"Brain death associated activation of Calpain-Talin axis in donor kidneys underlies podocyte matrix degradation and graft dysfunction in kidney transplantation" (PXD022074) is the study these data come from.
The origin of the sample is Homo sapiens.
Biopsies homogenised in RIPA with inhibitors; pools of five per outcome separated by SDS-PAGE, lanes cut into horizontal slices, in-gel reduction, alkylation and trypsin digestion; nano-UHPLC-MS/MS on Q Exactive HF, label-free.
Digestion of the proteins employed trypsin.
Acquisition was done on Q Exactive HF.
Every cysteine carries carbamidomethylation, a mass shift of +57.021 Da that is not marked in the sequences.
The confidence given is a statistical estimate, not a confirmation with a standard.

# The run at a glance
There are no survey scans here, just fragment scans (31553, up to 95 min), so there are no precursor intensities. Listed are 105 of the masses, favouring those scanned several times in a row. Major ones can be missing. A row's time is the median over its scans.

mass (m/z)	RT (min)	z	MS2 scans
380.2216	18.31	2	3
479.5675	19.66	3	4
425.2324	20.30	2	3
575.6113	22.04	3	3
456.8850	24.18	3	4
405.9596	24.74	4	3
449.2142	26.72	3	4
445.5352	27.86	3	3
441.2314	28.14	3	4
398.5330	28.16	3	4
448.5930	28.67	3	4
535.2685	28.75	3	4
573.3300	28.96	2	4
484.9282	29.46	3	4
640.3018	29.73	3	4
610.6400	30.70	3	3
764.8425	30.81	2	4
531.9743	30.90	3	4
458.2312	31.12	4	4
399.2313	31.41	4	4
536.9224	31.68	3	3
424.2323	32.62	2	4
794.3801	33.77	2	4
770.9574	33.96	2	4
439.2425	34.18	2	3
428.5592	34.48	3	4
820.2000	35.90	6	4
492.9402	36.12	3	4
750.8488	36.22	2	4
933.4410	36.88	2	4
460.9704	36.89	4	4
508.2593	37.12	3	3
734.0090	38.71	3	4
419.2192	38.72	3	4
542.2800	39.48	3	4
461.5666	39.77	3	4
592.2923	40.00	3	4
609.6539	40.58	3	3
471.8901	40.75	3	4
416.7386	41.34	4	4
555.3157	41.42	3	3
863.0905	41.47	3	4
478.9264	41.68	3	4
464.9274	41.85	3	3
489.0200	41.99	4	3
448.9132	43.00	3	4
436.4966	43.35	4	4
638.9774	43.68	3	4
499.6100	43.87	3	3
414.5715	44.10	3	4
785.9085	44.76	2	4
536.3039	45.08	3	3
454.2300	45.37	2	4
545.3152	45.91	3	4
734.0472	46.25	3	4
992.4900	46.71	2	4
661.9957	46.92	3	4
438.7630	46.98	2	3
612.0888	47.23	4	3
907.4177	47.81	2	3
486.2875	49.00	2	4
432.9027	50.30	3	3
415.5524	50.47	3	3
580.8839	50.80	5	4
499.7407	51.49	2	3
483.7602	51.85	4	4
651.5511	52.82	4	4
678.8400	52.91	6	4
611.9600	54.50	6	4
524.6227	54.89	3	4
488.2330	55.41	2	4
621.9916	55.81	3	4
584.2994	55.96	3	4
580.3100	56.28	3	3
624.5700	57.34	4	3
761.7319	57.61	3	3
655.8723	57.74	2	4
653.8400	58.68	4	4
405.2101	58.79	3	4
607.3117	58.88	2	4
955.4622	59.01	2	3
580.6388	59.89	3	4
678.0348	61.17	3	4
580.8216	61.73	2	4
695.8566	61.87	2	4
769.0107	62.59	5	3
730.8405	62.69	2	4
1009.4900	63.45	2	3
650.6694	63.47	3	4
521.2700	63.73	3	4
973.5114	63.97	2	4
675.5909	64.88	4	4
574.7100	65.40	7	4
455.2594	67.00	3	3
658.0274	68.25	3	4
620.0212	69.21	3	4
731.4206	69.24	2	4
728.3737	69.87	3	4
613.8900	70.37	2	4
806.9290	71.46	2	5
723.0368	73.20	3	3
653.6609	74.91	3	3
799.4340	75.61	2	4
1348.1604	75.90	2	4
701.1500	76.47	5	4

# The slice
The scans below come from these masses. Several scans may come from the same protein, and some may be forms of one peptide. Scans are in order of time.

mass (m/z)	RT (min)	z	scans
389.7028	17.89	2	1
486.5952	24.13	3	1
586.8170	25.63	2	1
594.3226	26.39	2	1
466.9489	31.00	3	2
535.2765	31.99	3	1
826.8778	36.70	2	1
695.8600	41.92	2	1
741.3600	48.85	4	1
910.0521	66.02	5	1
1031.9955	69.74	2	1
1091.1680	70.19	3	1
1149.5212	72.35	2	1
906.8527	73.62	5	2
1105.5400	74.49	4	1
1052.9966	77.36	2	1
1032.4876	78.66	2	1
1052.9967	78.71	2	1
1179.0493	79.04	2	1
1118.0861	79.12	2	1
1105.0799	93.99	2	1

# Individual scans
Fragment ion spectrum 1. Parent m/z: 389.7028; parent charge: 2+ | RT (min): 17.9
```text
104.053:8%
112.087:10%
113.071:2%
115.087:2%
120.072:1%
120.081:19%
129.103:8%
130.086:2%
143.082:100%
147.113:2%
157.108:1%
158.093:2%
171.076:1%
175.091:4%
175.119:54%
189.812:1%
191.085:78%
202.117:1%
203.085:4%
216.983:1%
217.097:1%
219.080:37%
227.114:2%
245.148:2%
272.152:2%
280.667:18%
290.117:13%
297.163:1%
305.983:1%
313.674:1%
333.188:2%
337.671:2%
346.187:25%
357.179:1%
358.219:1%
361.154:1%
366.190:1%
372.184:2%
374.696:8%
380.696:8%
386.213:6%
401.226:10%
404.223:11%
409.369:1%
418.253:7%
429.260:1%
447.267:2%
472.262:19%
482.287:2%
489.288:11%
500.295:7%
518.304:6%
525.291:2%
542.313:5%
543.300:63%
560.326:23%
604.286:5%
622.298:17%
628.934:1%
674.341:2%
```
Top hit: SMAASRR
Posterior probability: 0.98
Alternative assignments: none in contention
Interpreted peaks: 104.053: M immonium, 112.087: R-NH3 immonium, 115.087: internal AA-CO, 143.082: internal AA, 157.108: y1-H2O, 158.093: y1-NH3, 175.091: internal MA-CO, 175.119: y1, 191.085: a2, 203.085: internal MA, 219.080: b2, 245.148: y4++, 272.152: y5-NH3++, 280.667: y5++, 290.117: b3, 337.671: y6-NH3++, 346.187: y6++, 361.154: b4, 380.696: prec-H2O++, 386.213: internal AASR, 401.226: y3-NH3, 418.253: y3, 472.262: y4-NH3, 489.288: y4, 542.313: y5-H2O, 543.300: y5-NH3, 560.326: y5, 604.286: b6, 674.341: y6-NH3

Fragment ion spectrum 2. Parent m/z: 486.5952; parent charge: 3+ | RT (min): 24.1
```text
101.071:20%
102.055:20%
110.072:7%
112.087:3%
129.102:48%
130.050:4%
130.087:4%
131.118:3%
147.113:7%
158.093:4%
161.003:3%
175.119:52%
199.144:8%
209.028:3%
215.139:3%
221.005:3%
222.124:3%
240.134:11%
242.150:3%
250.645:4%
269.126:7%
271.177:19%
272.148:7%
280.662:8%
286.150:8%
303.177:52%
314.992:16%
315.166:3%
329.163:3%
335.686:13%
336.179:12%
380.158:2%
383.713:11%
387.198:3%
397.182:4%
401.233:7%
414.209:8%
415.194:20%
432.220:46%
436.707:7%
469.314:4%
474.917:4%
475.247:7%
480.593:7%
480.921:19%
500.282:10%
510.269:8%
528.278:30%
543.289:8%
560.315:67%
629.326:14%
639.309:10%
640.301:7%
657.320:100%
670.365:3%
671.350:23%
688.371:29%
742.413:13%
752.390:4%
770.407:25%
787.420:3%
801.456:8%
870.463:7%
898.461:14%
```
Top hit: ERELELQKEQR
Posterior probability: 0.99
Alternative assignments: none in contention
Interpreted peaks: 101.071: Q immonium, 102.055: a1, 112.087: R-NH3 immonium, 158.093: y1-NH3, 175.119: y1, 242.150: internal LQ, 269.126: b2-NH3, 272.148: y4-NH3++, 280.662: y4++, 286.150: b2, 303.177: y2, 329.163: b5++, 335.686: y5-H2O++, 336.179: y5-NH3++, 387.198: a3, 397.182: b3-H2O, 401.233: y6++, 414.209: y3-H2O, 415.194: b3, 432.220: y3, 480.593: prec-H2O+++, 480.921: prec-NH3+++, 500.282: a4, 510.269: b4-H2O, 528.278: b4, 543.289: y4-NH3, 560.315: y4, 629.326: a5, 639.309: b5-H2O, 657.320: b5, 670.365: y5-H2O, 671.350: y5-NH3, 688.371: y5, 742.413: a6, 752.390: b6-H2O, 770.407: b6, 801.456: y6, 870.463: a7, 898.461: b7

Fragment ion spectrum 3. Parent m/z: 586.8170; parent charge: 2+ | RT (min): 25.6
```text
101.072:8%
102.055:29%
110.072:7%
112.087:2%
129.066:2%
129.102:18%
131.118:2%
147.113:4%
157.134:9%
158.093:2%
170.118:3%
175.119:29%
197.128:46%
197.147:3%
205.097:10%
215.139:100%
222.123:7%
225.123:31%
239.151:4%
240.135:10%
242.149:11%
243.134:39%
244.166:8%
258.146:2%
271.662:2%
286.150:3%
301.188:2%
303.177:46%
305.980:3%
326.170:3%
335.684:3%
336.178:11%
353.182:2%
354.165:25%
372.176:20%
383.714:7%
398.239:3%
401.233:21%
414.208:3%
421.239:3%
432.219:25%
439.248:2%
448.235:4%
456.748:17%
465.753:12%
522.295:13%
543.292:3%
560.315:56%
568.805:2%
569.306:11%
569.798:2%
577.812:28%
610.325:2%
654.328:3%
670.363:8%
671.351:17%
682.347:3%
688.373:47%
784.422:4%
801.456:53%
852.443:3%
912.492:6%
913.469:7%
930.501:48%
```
Relative to scan 2, the neutral mass is about 285.14 Da lighter. Recurring here: that scan's y1, y2, y3, y4, y5, y6 and y6++. Shifted by that mass: that scan's b4 to 243.134 (b2 here), b5 to 372.176 (b3 here).
Top hit: ELELQKEQR
Posterior probability: 0.99
Alternative assignments: none in contention
Interpreted peaks: 101.072: Q immonium, 102.055: a1, 112.087: R-NH3 immonium, 158.093: y1-NH3, 175.119: y1, 215.139: a2, 225.123: b2-H2O, 240.135: internal KE-H2O, 242.149: internal LQ, 243.134: b2, 258.146: internal KE, 286.150: y2-NH3, 303.177: y2, 335.684: y5-H2O++, 336.178: y5-NH3++, 354.165: b3-H2O, 372.176: b3, 401.233: y6++, 414.208: y3-H2O, 432.219: y3, 456.748: y7-H2O++, 465.753: y7++, 522.295: y8++, 543.292: y4-NH3, 560.315: y4, 577.812: prec-H2O++, 670.363: y5-H2O, 671.351: y5-NH3, 688.373: y5, 801.456: y6, 852.443: b7-H2O, 912.492: y7-H2O, 913.469: y7-NH3, 930.501: y7

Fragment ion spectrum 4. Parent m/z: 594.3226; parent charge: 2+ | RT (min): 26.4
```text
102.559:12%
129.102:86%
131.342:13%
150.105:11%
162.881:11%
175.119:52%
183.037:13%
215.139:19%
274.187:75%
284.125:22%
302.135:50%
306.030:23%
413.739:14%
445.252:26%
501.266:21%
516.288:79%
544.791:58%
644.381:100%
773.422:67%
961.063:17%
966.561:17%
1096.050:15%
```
Top hit: VSDLEKAAAQR
Posterior probability: 0.99
Alternative assignments: none in contention
Interpreted peaks: 175.119: y1, 284.125: b3-H2O, 302.135: b3, 445.252: y4, 501.266: y9++, 516.288: y5, 544.791: y10++, 644.381: y6, 773.422: y7

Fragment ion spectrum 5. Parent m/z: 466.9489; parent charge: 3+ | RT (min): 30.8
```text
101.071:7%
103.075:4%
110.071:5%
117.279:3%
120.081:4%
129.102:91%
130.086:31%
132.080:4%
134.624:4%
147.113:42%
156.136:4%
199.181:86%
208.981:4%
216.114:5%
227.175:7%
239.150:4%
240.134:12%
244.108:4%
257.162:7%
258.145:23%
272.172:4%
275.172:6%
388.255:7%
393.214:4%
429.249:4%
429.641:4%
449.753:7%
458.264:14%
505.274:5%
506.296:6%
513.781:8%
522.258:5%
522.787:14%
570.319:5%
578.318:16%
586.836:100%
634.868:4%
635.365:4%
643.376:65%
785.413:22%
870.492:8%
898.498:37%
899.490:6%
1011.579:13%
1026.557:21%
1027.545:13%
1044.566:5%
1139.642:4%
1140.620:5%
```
Top hit: IIKERELELQK
Posterior probability: 0.90
Alternative assignments: IIKEREELLQK [0.05]
Interpreted peaks for the leading candidate: 101.071: Q immonium, 129.102: y1-H2O, 130.086: y1-NH3, 147.113: y1, 199.181: a2, 227.175: b2, 257.162: y2-H2O, 258.145: y2-NH3, 275.172: y2, 388.255: y3, 449.753: y7-NH3++, 458.264: y7++, 506.296: b8++, 513.781: y8-H2O++, 522.787: y8++, 578.318: y9-NH3++, 586.836: y9++, 634.868: y10-NH3++, 635.365: y10-NH3++ isotope, 643.376: y10++, 898.498: y7-NH3, 1011.579: b8, 1026.557: y8-H2O, 1027.545: y8-NH3, 1044.566: y8

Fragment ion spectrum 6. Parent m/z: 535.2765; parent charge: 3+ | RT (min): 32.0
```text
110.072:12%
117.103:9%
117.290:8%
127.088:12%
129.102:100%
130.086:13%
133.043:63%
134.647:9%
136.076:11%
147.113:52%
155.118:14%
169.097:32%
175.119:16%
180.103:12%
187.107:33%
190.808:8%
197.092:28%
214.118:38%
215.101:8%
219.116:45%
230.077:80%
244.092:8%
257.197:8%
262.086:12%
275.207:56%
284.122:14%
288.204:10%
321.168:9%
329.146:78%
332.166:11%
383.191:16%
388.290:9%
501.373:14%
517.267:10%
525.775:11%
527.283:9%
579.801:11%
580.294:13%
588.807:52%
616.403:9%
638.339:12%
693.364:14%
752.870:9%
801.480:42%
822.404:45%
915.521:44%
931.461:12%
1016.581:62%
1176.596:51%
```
Top hit: VNDVCTNGQDLIKK
Posterior probability: 0.99
Alternative assignments: none in contention
Interpreted peaks: 129.102: y1-H2O, 130.086: y1-NH3, 133.043: C(cam) immonium, 147.113: y1, 187.107: internal DV-CO, 197.092: b2-NH3, 214.118: b2, 215.101: internal DV, 230.077: internal ND, 244.092: internal QD, 257.197: y2-H2O, 262.086: internal CT, 275.207: y2, 329.146: b3, 388.290: y3, 501.373: y4, 579.801: y10-H2O++, 580.294: y10-NH3++, 588.807: y10++, 616.403: y5, 638.339: y11++, 752.870: y13++, 801.480: y7, 915.521: y8, 1016.581: y9, 1176.596: y10

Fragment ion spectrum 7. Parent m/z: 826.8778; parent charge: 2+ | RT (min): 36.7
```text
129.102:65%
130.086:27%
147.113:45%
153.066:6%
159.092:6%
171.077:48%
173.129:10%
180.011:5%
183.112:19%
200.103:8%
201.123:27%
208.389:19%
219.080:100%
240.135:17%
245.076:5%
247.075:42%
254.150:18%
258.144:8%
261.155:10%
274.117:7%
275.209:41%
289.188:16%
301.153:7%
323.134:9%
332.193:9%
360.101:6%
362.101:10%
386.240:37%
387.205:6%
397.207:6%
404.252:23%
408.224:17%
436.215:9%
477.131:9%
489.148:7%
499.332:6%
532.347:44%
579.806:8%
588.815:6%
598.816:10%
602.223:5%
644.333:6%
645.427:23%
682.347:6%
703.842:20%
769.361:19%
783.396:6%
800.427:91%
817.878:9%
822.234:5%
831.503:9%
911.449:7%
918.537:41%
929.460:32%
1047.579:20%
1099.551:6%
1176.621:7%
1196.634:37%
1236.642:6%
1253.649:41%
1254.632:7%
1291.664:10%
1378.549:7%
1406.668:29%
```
Top hit: DMDDEESWIKEKK
Posterior probability: 0.99
Alternative assignments: none in contention
Interpreted peaks: 129.102: y1-H2O, 130.086: y1-NH3, 147.113: y1, 159.092: W immonium, 219.080: a2, 240.135: internal KE-H2O, 245.076: internal DE, 247.075: b2, 258.144: internal KE, 274.117: internal SW, 275.209: y2, 360.101: internal DDE, 362.101: b3, 386.240: y3-H2O, 387.205: internal SWI, 404.252: y3, 477.131: b4, 489.148: internal DDEE, 532.347: y4, 579.806: y9-H2O++, 588.815: y9++, 645.427: y5, 703.842: y11++, 769.361: y12++, 817.878: prec-H2O++, 822.234: b7, 831.503: y6, 918.537: y7, 1047.579: y8, 1176.621: y9, 1291.664: y10, 1378.549: b11, 1406.668: y11
Probable second peptide in the scan: VTAQGPGLEPSGNIANK [z=2] - 201.123: b2, 261.155: y2, 332.193: y3, 800.427: y8, 929.460: y9, 1253.649: y13

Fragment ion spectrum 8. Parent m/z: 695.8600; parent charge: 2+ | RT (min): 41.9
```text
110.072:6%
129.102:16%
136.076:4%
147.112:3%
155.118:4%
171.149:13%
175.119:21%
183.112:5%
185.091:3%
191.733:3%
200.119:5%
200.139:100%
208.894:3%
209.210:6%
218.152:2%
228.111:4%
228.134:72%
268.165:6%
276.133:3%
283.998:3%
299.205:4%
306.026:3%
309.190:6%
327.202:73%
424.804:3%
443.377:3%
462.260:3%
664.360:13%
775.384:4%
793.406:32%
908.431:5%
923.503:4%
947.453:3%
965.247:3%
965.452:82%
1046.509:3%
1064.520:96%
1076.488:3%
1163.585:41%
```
Top hit: NLVVGDETTSSLR
Posterior probability: 0.99
Alternative assignments: none in contention
Interpreted peaks: 175.119: y1, 200.139: a2, 228.134: b2, 299.205: a3, 309.190: b3-H2O, 327.202: b3, 664.360: y6, 793.406: y7, 908.431: y8, 965.452: y9, 1046.509: y10-H2O, 1064.520: y10, 1163.585: y11

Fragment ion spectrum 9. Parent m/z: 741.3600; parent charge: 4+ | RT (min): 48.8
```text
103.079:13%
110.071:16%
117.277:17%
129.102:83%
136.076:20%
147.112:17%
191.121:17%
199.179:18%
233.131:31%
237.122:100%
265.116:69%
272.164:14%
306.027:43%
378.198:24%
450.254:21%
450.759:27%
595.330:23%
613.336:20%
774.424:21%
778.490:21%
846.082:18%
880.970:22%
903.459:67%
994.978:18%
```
Top hit: TYLLDGSCM[Oxidation]VEESGTLESQLEATKRK via the M+1 peak
Posterior probability: 0.60
Alternative assignments: none in contention
Interpreted peaks: 129.102: y1-H2O, 136.076: Y immonium, 147.112: y1, 237.122: a2, 265.116: b2, 378.198: b3, 595.330: y10++, 774.424: y14++, 903.459: y16++

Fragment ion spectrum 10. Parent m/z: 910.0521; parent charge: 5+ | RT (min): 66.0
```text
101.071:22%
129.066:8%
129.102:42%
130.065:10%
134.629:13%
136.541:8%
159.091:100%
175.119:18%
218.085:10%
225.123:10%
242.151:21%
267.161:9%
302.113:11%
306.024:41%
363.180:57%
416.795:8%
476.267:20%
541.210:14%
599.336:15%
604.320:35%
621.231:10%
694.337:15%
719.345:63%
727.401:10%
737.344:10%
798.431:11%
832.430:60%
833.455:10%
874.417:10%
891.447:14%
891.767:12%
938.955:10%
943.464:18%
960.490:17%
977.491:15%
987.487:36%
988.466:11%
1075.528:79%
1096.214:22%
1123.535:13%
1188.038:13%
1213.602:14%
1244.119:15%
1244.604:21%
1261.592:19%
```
Top hit: KIEDLGAAM[Oxidation]EEALILDNKYTEHSTVGLAQQWDQLDQLGMR
Posterior probability: 0.90
Alternative assignments: none in contention
Interpreted peaks: 101.071: Q immonium, 129.066: internal GA, 159.091: W immonium, 175.119: y1, 242.151: internal QL, 302.113: internal WD, 363.180: y3, 476.267: y4, 599.336: b5, 604.320: y5, 694.337: b13++, 719.345: y6, 727.401: b7, 798.431: b8, 832.430: y7, 943.464: y8-NH3, 960.490: y8, 977.491: b18-NH3++, 1261.592: y10

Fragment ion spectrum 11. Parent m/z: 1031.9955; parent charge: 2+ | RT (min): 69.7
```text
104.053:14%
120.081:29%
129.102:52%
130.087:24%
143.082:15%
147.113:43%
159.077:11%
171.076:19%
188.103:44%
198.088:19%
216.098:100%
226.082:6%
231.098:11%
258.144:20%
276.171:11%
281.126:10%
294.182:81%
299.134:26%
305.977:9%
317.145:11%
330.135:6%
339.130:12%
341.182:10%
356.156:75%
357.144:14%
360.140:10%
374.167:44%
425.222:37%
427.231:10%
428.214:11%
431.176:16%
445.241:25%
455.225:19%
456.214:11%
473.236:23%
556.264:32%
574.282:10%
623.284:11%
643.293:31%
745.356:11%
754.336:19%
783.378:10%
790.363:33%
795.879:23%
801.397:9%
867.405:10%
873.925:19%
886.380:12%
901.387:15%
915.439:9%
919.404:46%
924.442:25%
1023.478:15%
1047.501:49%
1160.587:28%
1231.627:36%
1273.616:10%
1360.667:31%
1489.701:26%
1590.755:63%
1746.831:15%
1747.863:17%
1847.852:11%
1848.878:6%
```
Top hit: NTTGVTEEALKEFSMMFK
Posterior probability: 0.99
Alternative assignments: none in contention
Interpreted peaks: 104.053: M immonium, 120.081: F immonium, 129.102: y1-H2O, 130.087: y1-NH3, 147.113: y1, 159.077: internal TG, 188.103: a2, 198.088: b2-H2O, 216.098: b2, 231.098: internal TE, 258.144: internal KE, 276.171: y2-H2O, 294.182: y2, 299.134: b3-H2O, 317.145: b3, 356.156: b4-H2O, 357.144: b4-NH3, 360.140: internal TEE, 374.167: b4, 425.222: y3, 431.176: internal TEEA, 445.241: a5, 455.225: b5-H2O, 473.236: b5, 556.264: y4, 574.282: b6, 643.293: y5, 745.356: y12++, 790.363: y6, 795.879: y13++, 873.925: y15++, 886.380: b9-NH3, 901.387: y7-H2O, 915.439: y16-H2O++, 919.404: y7, 924.442: y16++, 1023.478: prec-NH3++, 1047.501: y8, 1160.587: y9, 1231.627: y10, 1273.616: b12, 1360.667: y11, 1489.701: y12, 1590.755: y13, 1746.831: y15

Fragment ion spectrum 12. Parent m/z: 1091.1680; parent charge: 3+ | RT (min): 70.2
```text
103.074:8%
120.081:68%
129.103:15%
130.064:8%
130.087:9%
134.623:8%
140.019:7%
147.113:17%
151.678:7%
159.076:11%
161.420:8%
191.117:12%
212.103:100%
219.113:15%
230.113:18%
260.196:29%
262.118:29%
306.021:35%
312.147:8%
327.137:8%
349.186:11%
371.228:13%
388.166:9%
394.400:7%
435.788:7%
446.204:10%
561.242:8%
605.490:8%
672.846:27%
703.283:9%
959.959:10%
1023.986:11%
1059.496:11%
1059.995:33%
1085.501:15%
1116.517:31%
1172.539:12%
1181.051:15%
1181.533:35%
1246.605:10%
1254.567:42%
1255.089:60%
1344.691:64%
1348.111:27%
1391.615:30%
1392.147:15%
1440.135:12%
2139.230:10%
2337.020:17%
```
Top hit: ASAFNSWFENAEEDLTDPVRCNSLEEIK
Posterior probability: 0.90
Alternative assignments: none in contention
Interpreted peaks: 120.081: F immonium, 129.103: y1-H2O, 130.087: y1-NH3, 147.113: y1, 159.076: b2, 191.117: internal AF-CO, 212.103: b3-H2O, 219.113: internal AF, 230.113: b3, 260.196: y2, 262.118: internal FN, 371.228: y3-H2O, 672.846: y11++, 1023.986: y17++, 1059.496: y18++, 1085.501: prec-NH3+++, 1116.517: y19++, 1172.539: y20-NH3++, 1181.051: y20++, 1254.567: y21++, 1344.691: y11

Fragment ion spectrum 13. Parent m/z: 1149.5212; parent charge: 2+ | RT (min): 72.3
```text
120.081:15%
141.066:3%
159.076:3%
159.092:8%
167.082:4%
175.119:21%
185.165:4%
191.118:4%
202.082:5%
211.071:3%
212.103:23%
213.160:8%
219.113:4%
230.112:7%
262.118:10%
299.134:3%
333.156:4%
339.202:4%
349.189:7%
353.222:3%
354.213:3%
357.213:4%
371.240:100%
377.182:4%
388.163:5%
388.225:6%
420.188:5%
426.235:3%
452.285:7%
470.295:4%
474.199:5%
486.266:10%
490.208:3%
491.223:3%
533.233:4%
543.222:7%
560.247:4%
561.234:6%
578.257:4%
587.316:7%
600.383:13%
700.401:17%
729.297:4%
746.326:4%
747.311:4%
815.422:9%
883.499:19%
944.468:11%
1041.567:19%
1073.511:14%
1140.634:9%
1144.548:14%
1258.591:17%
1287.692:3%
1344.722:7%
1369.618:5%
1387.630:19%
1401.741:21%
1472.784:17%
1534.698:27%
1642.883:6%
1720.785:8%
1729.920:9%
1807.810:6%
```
Against scan 12, the neutral mass is about 973.45 Da lighter. The peaks in common include that scan's b2 and b3. Shifted by that mass: that scan's y11 to 371.240 (y3 here).
Top hit: ASAFNSWFENAEEDLTDPVR
Posterior probability: 0.99
Alternative assignments: none in contention
Interpreted peaks: 120.081: F immonium, 141.066: b2-H2O, 159.076: b2, 159.092: W immonium, 175.119: y1, 191.118: internal AF-CO, 202.082: internal NS, 212.103: b3-H2O, 219.113: internal AF, 230.112: b3, 262.118: internal FN, 333.156: internal AFN, 349.189: a4, 354.213: y3-NH3, 371.240: y3, 377.182: b4, 388.163: internal NSW, 420.188: internal SAFN, 474.199: b5-NH3, 486.266: y4, 491.223: b5, 560.247: b6-H2O, 561.234: b6-NH3, 578.257: b6, 587.316: y5, 700.401: y6, 746.326: b7-H2O, 747.311: b7-NH3, 815.422: y7, 944.468: y8, 1073.511: y9, 1144.548: y10, 1258.591: y11, 1369.618: y12-H2O, 1387.630: y12, 1534.698: y13, 1720.785: y14, 1807.810: y15

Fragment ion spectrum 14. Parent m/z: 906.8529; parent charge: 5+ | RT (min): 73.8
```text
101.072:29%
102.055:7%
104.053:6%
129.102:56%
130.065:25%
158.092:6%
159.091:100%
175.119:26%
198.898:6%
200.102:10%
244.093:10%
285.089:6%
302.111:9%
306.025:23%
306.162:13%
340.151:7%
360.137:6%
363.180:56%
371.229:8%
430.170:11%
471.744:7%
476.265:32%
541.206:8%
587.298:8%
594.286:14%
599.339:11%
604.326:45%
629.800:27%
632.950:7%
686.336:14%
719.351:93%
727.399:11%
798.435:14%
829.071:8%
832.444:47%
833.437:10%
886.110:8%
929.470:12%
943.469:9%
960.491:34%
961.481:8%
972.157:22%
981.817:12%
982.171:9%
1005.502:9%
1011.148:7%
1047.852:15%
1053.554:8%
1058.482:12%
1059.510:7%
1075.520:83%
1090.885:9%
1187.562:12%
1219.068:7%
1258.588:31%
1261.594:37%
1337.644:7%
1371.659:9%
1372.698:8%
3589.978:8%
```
Against scan 10, this peptide measures about 16.00 Da lighter. Shared peaks include scan 10's y1, y3, y4, y5, y6, y7, y8 and y10. Shifted by that mass, divided by the ion's charge: that scan's b13++ to 686.336.
Top hit: KIEDLGAAMEEALILDNKYTEHSTVGLAQQWDQLDQLGMR
Posterior probability: 0.99
Alternative assignments: none in contention
Interpreted peaks: 101.072: Q immonium, 102.055: E immonium, 104.053: M immonium, 158.092: y1-NH3, 159.091: W immonium, 175.119: y1, 200.102: internal AQ, 244.093: internal DQ, 302.111: internal WD, 306.162: y2, 363.180: y3, 371.229: b3, 430.170: internal QWD, 471.744: y8-H2O++, 476.265: y4, 587.298: y5-NH3, 594.286: b11++, 599.339: b5, 604.326: y5, 629.800: b12++, 686.336: b13++, 719.351: y6, 727.399: b7, 798.435: b8, 829.071: b22+++, 832.444: y7, 929.470: b9, 943.469: y8-NH3, 960.491: y8, 1047.852: b29+++, 1058.482: y9-NH3, 1075.520: y9, 1187.562: b11, 1258.588: b12, 1261.594: y10, 1371.659: b13

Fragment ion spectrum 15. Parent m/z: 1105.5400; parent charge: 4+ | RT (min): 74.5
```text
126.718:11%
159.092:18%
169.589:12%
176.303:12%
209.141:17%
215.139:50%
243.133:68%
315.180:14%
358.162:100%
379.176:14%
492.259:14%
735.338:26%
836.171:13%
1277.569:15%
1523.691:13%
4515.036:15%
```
Top hit: IEDLGAAMEEALILDNKYTEHSTVGLAQQWDQLDQLGM[Oxidation]R via the M+1 peak
Posterior probability: 0.45
Alternative assignments: IEDLGAAMEEALILDN[Deamidated]KYTEHSTVGLAQQWDQLDQLGM[Oxidation]R [0.05]
Interpreted peaks for the leading candidate: 159.092: W immonium, 215.139: a2, 243.133: b2, 315.180: y3-CH4SO, 358.162: b3, 379.176: y3, 492.259: y4, 735.338: y6, 1277.569: y10

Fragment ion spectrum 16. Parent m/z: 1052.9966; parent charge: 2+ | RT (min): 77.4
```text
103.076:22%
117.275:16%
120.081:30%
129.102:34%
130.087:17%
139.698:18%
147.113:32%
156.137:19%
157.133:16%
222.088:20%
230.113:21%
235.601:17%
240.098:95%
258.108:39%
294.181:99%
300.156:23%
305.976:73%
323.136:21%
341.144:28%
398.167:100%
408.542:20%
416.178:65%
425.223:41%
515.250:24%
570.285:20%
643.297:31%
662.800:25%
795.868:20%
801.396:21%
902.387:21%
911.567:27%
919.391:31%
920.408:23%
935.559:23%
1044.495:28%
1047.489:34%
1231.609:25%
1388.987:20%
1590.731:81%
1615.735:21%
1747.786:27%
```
Against scan 11, this peptide measures about 42.00 Da heavier. Recurring here: scan 11's y2, y3, y5, y7, y8, y10, y13 and y13++. Shifted by that mass: scan 11's b2 to 258.108, b4 to 416.178, b5 to 515.250.
Top hit: [Acetyl]-NTTGVTEEALKEFSMMFK
Posterior probability: 0.90
Alternative assignments: none in contention
Interpreted peaks: 120.081: F immonium, 129.102: y1-H2O, 130.087: y1-NH3, 147.113: y1, 230.113: a2, 240.098: b2-H2O, 258.108: b2, 294.181: y2, 341.144: b3-H2O, 398.167: b4-H2O, 416.178: b4, 425.223: y3, 515.250: b5, 643.297: y5, 795.868: y13++, 902.387: y7-NH3, 919.391: y7, 1044.495: prec-NH3++, 1047.489: y8, 1231.609: y10, 1590.731: y13

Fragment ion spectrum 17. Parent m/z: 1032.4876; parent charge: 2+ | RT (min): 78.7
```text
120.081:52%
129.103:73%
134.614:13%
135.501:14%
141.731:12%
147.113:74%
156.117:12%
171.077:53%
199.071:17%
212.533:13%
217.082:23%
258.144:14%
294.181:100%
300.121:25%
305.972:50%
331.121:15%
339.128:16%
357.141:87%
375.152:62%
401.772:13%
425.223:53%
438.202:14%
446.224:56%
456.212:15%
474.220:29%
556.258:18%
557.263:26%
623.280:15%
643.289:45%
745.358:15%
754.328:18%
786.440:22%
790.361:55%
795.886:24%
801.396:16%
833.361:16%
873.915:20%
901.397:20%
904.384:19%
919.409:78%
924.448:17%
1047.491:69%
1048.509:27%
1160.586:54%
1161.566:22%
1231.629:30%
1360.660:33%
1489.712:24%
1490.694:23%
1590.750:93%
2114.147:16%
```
Compared with scan 11, the neutral mass is about 0.98 Da heavier. Recurring here: scan 11's y10, y11, y12, y12++, y13, y13++, y15++ and y16++. Moved by the same mass: that scan's b2 to 217.082, b4 to 375.152, b5 to 474.220.
Top hit: N[Deamidated]TTGVTEEALKEFSMMFK
Posterior probability: 0.99
Alternative assignments: none in contention
Interpreted peaks: 120.081: F immonium, 129.103: y1-H2O, 147.113: y1, 199.071: b2-H2O, 217.082: b2, 258.144: internal KE, 294.181: y2, 300.121: b3-H2O, 357.141: b4-H2O, 375.152: b4, 425.223: y3, 446.224: a5, 456.212: b5-H2O, 474.220: b5, 556.258: y4, 557.263: b6-H2O, 643.289: y5, 745.358: y12++, 790.361: y6, 795.886: y13++, 833.361: b8, 873.915: y15++, 901.397: y7-H2O, 904.384: b9, 919.409: y7, 924.448: y16++, 1047.491: y8, 1160.586: y9, 1231.629: y10, 1360.660: y11, 1489.712: y12, 1490.694: b14-H2O, 1590.750: y13

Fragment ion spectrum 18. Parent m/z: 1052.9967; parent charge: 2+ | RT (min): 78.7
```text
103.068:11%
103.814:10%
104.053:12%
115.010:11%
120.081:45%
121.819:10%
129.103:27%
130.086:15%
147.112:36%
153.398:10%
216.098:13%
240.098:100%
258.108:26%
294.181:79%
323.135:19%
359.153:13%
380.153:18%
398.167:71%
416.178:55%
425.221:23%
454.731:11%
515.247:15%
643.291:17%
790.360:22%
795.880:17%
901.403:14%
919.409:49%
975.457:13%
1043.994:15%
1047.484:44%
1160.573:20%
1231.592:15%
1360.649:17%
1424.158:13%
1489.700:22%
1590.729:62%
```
The same precursor as scan 16. Shared peaks include scan 16's y1, y2, y3, y5, y7, y8, y13 and y13++.
Top hit: [Acetyl]-NTTGVTEEALKEFSMMFK
Posterior probability: 0.90
Alternative assignments: none in contention
Interpreted peaks: 104.053: M immonium, 120.081: F immonium, 129.103: y1-H2O, 130.086: y1-NH3, 147.112: y1, 240.098: b2-H2O, 258.108: b2, 294.181: y2, 359.153: b3, 398.167: b4-H2O, 416.178: b4, 425.221: y3, 515.247: b5, 643.291: y5, 790.360: y6, 795.880: y13++, 901.403: y7-H2O, 919.409: y7, 1043.994: prec-H2O++, 1047.484: y8, 1160.573: y9, 1360.649: y11, 1489.700: y12, 1590.729: y13

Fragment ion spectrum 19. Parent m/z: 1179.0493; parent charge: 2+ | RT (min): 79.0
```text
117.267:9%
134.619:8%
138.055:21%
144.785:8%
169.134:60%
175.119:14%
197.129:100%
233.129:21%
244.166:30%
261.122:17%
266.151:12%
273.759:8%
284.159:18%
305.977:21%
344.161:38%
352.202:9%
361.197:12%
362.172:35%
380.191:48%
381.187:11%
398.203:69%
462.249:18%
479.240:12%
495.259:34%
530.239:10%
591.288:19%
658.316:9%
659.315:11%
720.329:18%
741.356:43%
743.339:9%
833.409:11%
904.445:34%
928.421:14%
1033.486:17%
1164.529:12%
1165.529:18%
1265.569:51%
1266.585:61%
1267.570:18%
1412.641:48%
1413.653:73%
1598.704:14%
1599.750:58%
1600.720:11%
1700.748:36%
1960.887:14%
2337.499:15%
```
Top hit: [Delta:H(2)C(2)]-VASNPYTWFTMEALEETWR
Posterior probability: 0.90
Alternative assignments: none in contention
Interpreted peaks: 169.134: a2, 175.119: y1, 197.129: b2, 233.129: internal PY-CO, 261.122: internal PY, 266.151: b3-H2O, 284.159: b3, 344.161: internal PYT-H2O, 361.197: y2, 362.172: internal PYT, 380.191: b4-H2O, 398.203: b4, 462.249: y3, 495.259: b5, 591.288: y4, 658.316: b6, 720.329: y5, 741.356: b7-H2O, 833.409: y6, 904.445: y7, 928.421: b8-NH3, 1033.486: y8, 1164.529: y9, 1265.569: y10, 1412.641: y11, 1413.653: y11 isotope, 1598.704: y12

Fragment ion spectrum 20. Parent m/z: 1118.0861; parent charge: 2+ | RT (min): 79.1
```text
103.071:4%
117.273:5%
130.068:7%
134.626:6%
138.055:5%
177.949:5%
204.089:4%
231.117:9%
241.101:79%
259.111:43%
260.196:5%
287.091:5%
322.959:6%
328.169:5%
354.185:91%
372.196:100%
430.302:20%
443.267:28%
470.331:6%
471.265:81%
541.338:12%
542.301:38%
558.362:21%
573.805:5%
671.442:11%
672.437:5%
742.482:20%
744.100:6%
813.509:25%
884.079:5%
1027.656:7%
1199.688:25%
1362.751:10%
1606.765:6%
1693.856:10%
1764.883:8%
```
Top hit: [Delta:H(2)C(2)]-MTLVASEDYGDTLAAIQGLLK
Posterior probability: 0.90
Alternative assignments: none in contention
Interpreted peaks: 130.068: a1, 231.117: a2, 241.101: b2-H2O, 259.111: b2, 260.196: y2, 354.185: b3-H2O, 372.196: b3, 430.302: y4, 443.267: a4, 471.265: b4, 541.338: y5-NH3, 542.301: b5, 558.362: y5, 671.442: y6, 742.482: y7, 813.509: y8, 1027.656: y10, 1199.688: y12, 1362.751: y13, 1693.856: y16, 1764.883: y17

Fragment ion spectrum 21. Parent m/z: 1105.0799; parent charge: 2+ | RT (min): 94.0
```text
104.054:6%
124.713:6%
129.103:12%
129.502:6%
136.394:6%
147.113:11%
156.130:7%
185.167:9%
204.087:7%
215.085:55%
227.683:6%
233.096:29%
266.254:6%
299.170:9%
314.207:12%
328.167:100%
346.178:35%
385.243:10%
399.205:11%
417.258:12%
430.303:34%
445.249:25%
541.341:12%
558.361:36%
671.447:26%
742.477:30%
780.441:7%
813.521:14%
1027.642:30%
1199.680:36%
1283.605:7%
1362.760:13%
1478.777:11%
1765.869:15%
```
Against scan 20, the neutral mass is about 26.01 Da lighter. The peaks in common include scan 20's y4, y5, y6, y7, y8, y10 and y13. Shifted by that mass: scan 20's b2 to 233.096, b3 to 346.178, b4 to 445.249.
Top hit: MTLVASEDYGDTLAAIQGLLK
Posterior probability: 0.99
Alternative assignments: none in contention
Interpreted peaks: 104.054: M immonium, 129.103: y1-H2O, 147.113: y1, 215.085: b2-H2O, 233.096: b2, 299.170: internal IQG, 314.207: internal TLV, 328.167: b3-H2O, 346.178: b3, 385.243: internal TLVA, 430.303: y4, 445.249: b4, 541.341: y5-NH3, 558.361: y5, 671.447: y6, 742.477: y7, 813.521: y8, 1027.642: y10, 1362.760: y13

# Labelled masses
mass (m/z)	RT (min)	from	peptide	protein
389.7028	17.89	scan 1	SMAASRR	SPTAN1
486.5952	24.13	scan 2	ERELELQKEQR	SPTAN1
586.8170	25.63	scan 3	ELELQKEQR	SPTAN1
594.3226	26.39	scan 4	VSDLEKAAAQR	SPTAN1
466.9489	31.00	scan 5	IIKERELELQK	SPTAN1
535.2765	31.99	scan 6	VNDVCTNGQDLIKK	SPTAN1
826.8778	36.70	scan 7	DMDDEESWIKEKK	SPTAN1
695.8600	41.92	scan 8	NLVVGDETTSSLR	COL14A1
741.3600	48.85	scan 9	TYLLDGSCM[Oxidation]VEESGTLESQLEATKRK via the M+1 peak (uncertain)	SPTAN1, if the peptide is right
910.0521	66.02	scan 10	KIEDLGAAM[Oxidation]EEALILDNKYTEHSTVGLAQQWDQLDQLGMR	SPTAN1
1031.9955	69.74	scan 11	NTTGVTEEALKEFSMMFK	SPTAN1
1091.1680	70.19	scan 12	ASAFNSWFENAEEDLTDPVRCNSLEEIK	SPTAN1
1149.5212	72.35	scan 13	ASAFNSWFENAEEDLTDPVR	SPTAN1
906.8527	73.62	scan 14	KIEDLGAAMEEALILDNKYTEHSTVGLAQQWDQLDQLGMR	SPTAN1
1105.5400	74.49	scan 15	IEDLGAAMEEALILDNKYTEHSTVGLAQQWDQLDQLGM[Oxidation]R via the M+1 peak (only a guess)	SPTAN1, if the peptide is right
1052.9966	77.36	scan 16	[Acetyl]-NTTGVTEEALKEFSMMFK	SPTAN1
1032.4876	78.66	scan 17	N[Deamidated]TTGVTEEALKEFSMMFK	SPTAN1
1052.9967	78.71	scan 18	[Acetyl]-NTTGVTEEALKEFSMMFK	SPTAN1
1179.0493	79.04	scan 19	[Delta:H(2)C(2)]-VASNPYTWFTMEALEETWR	SPTAN1
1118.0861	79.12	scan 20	[Delta:H(2)C(2)]-MTLVASEDYGDTLAAIQGLLK	SPTAN1
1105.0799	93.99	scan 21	MTLVASEDYGDTLAAIQGLLK	SPTAN1

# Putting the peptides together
- Scans 1, 2, 3, 4, 5, 6, 7, 10, 11, 12, 13, 14, 16, 17, 18, 19, 20 and 21: 13 peptides of Spectrin alpha chain, non-erythrocytic 1 (SPTAN1, Q13813). These scans cover residues 1751-1757, 1772-1784, 1890-1910, 1926-1939, 1958-1968, 2100-2127, 2162-2180, 2185-2198, 2264-2303 and 2316-2333 of its 2472 residues. Scans 9 and 15 may belong here too.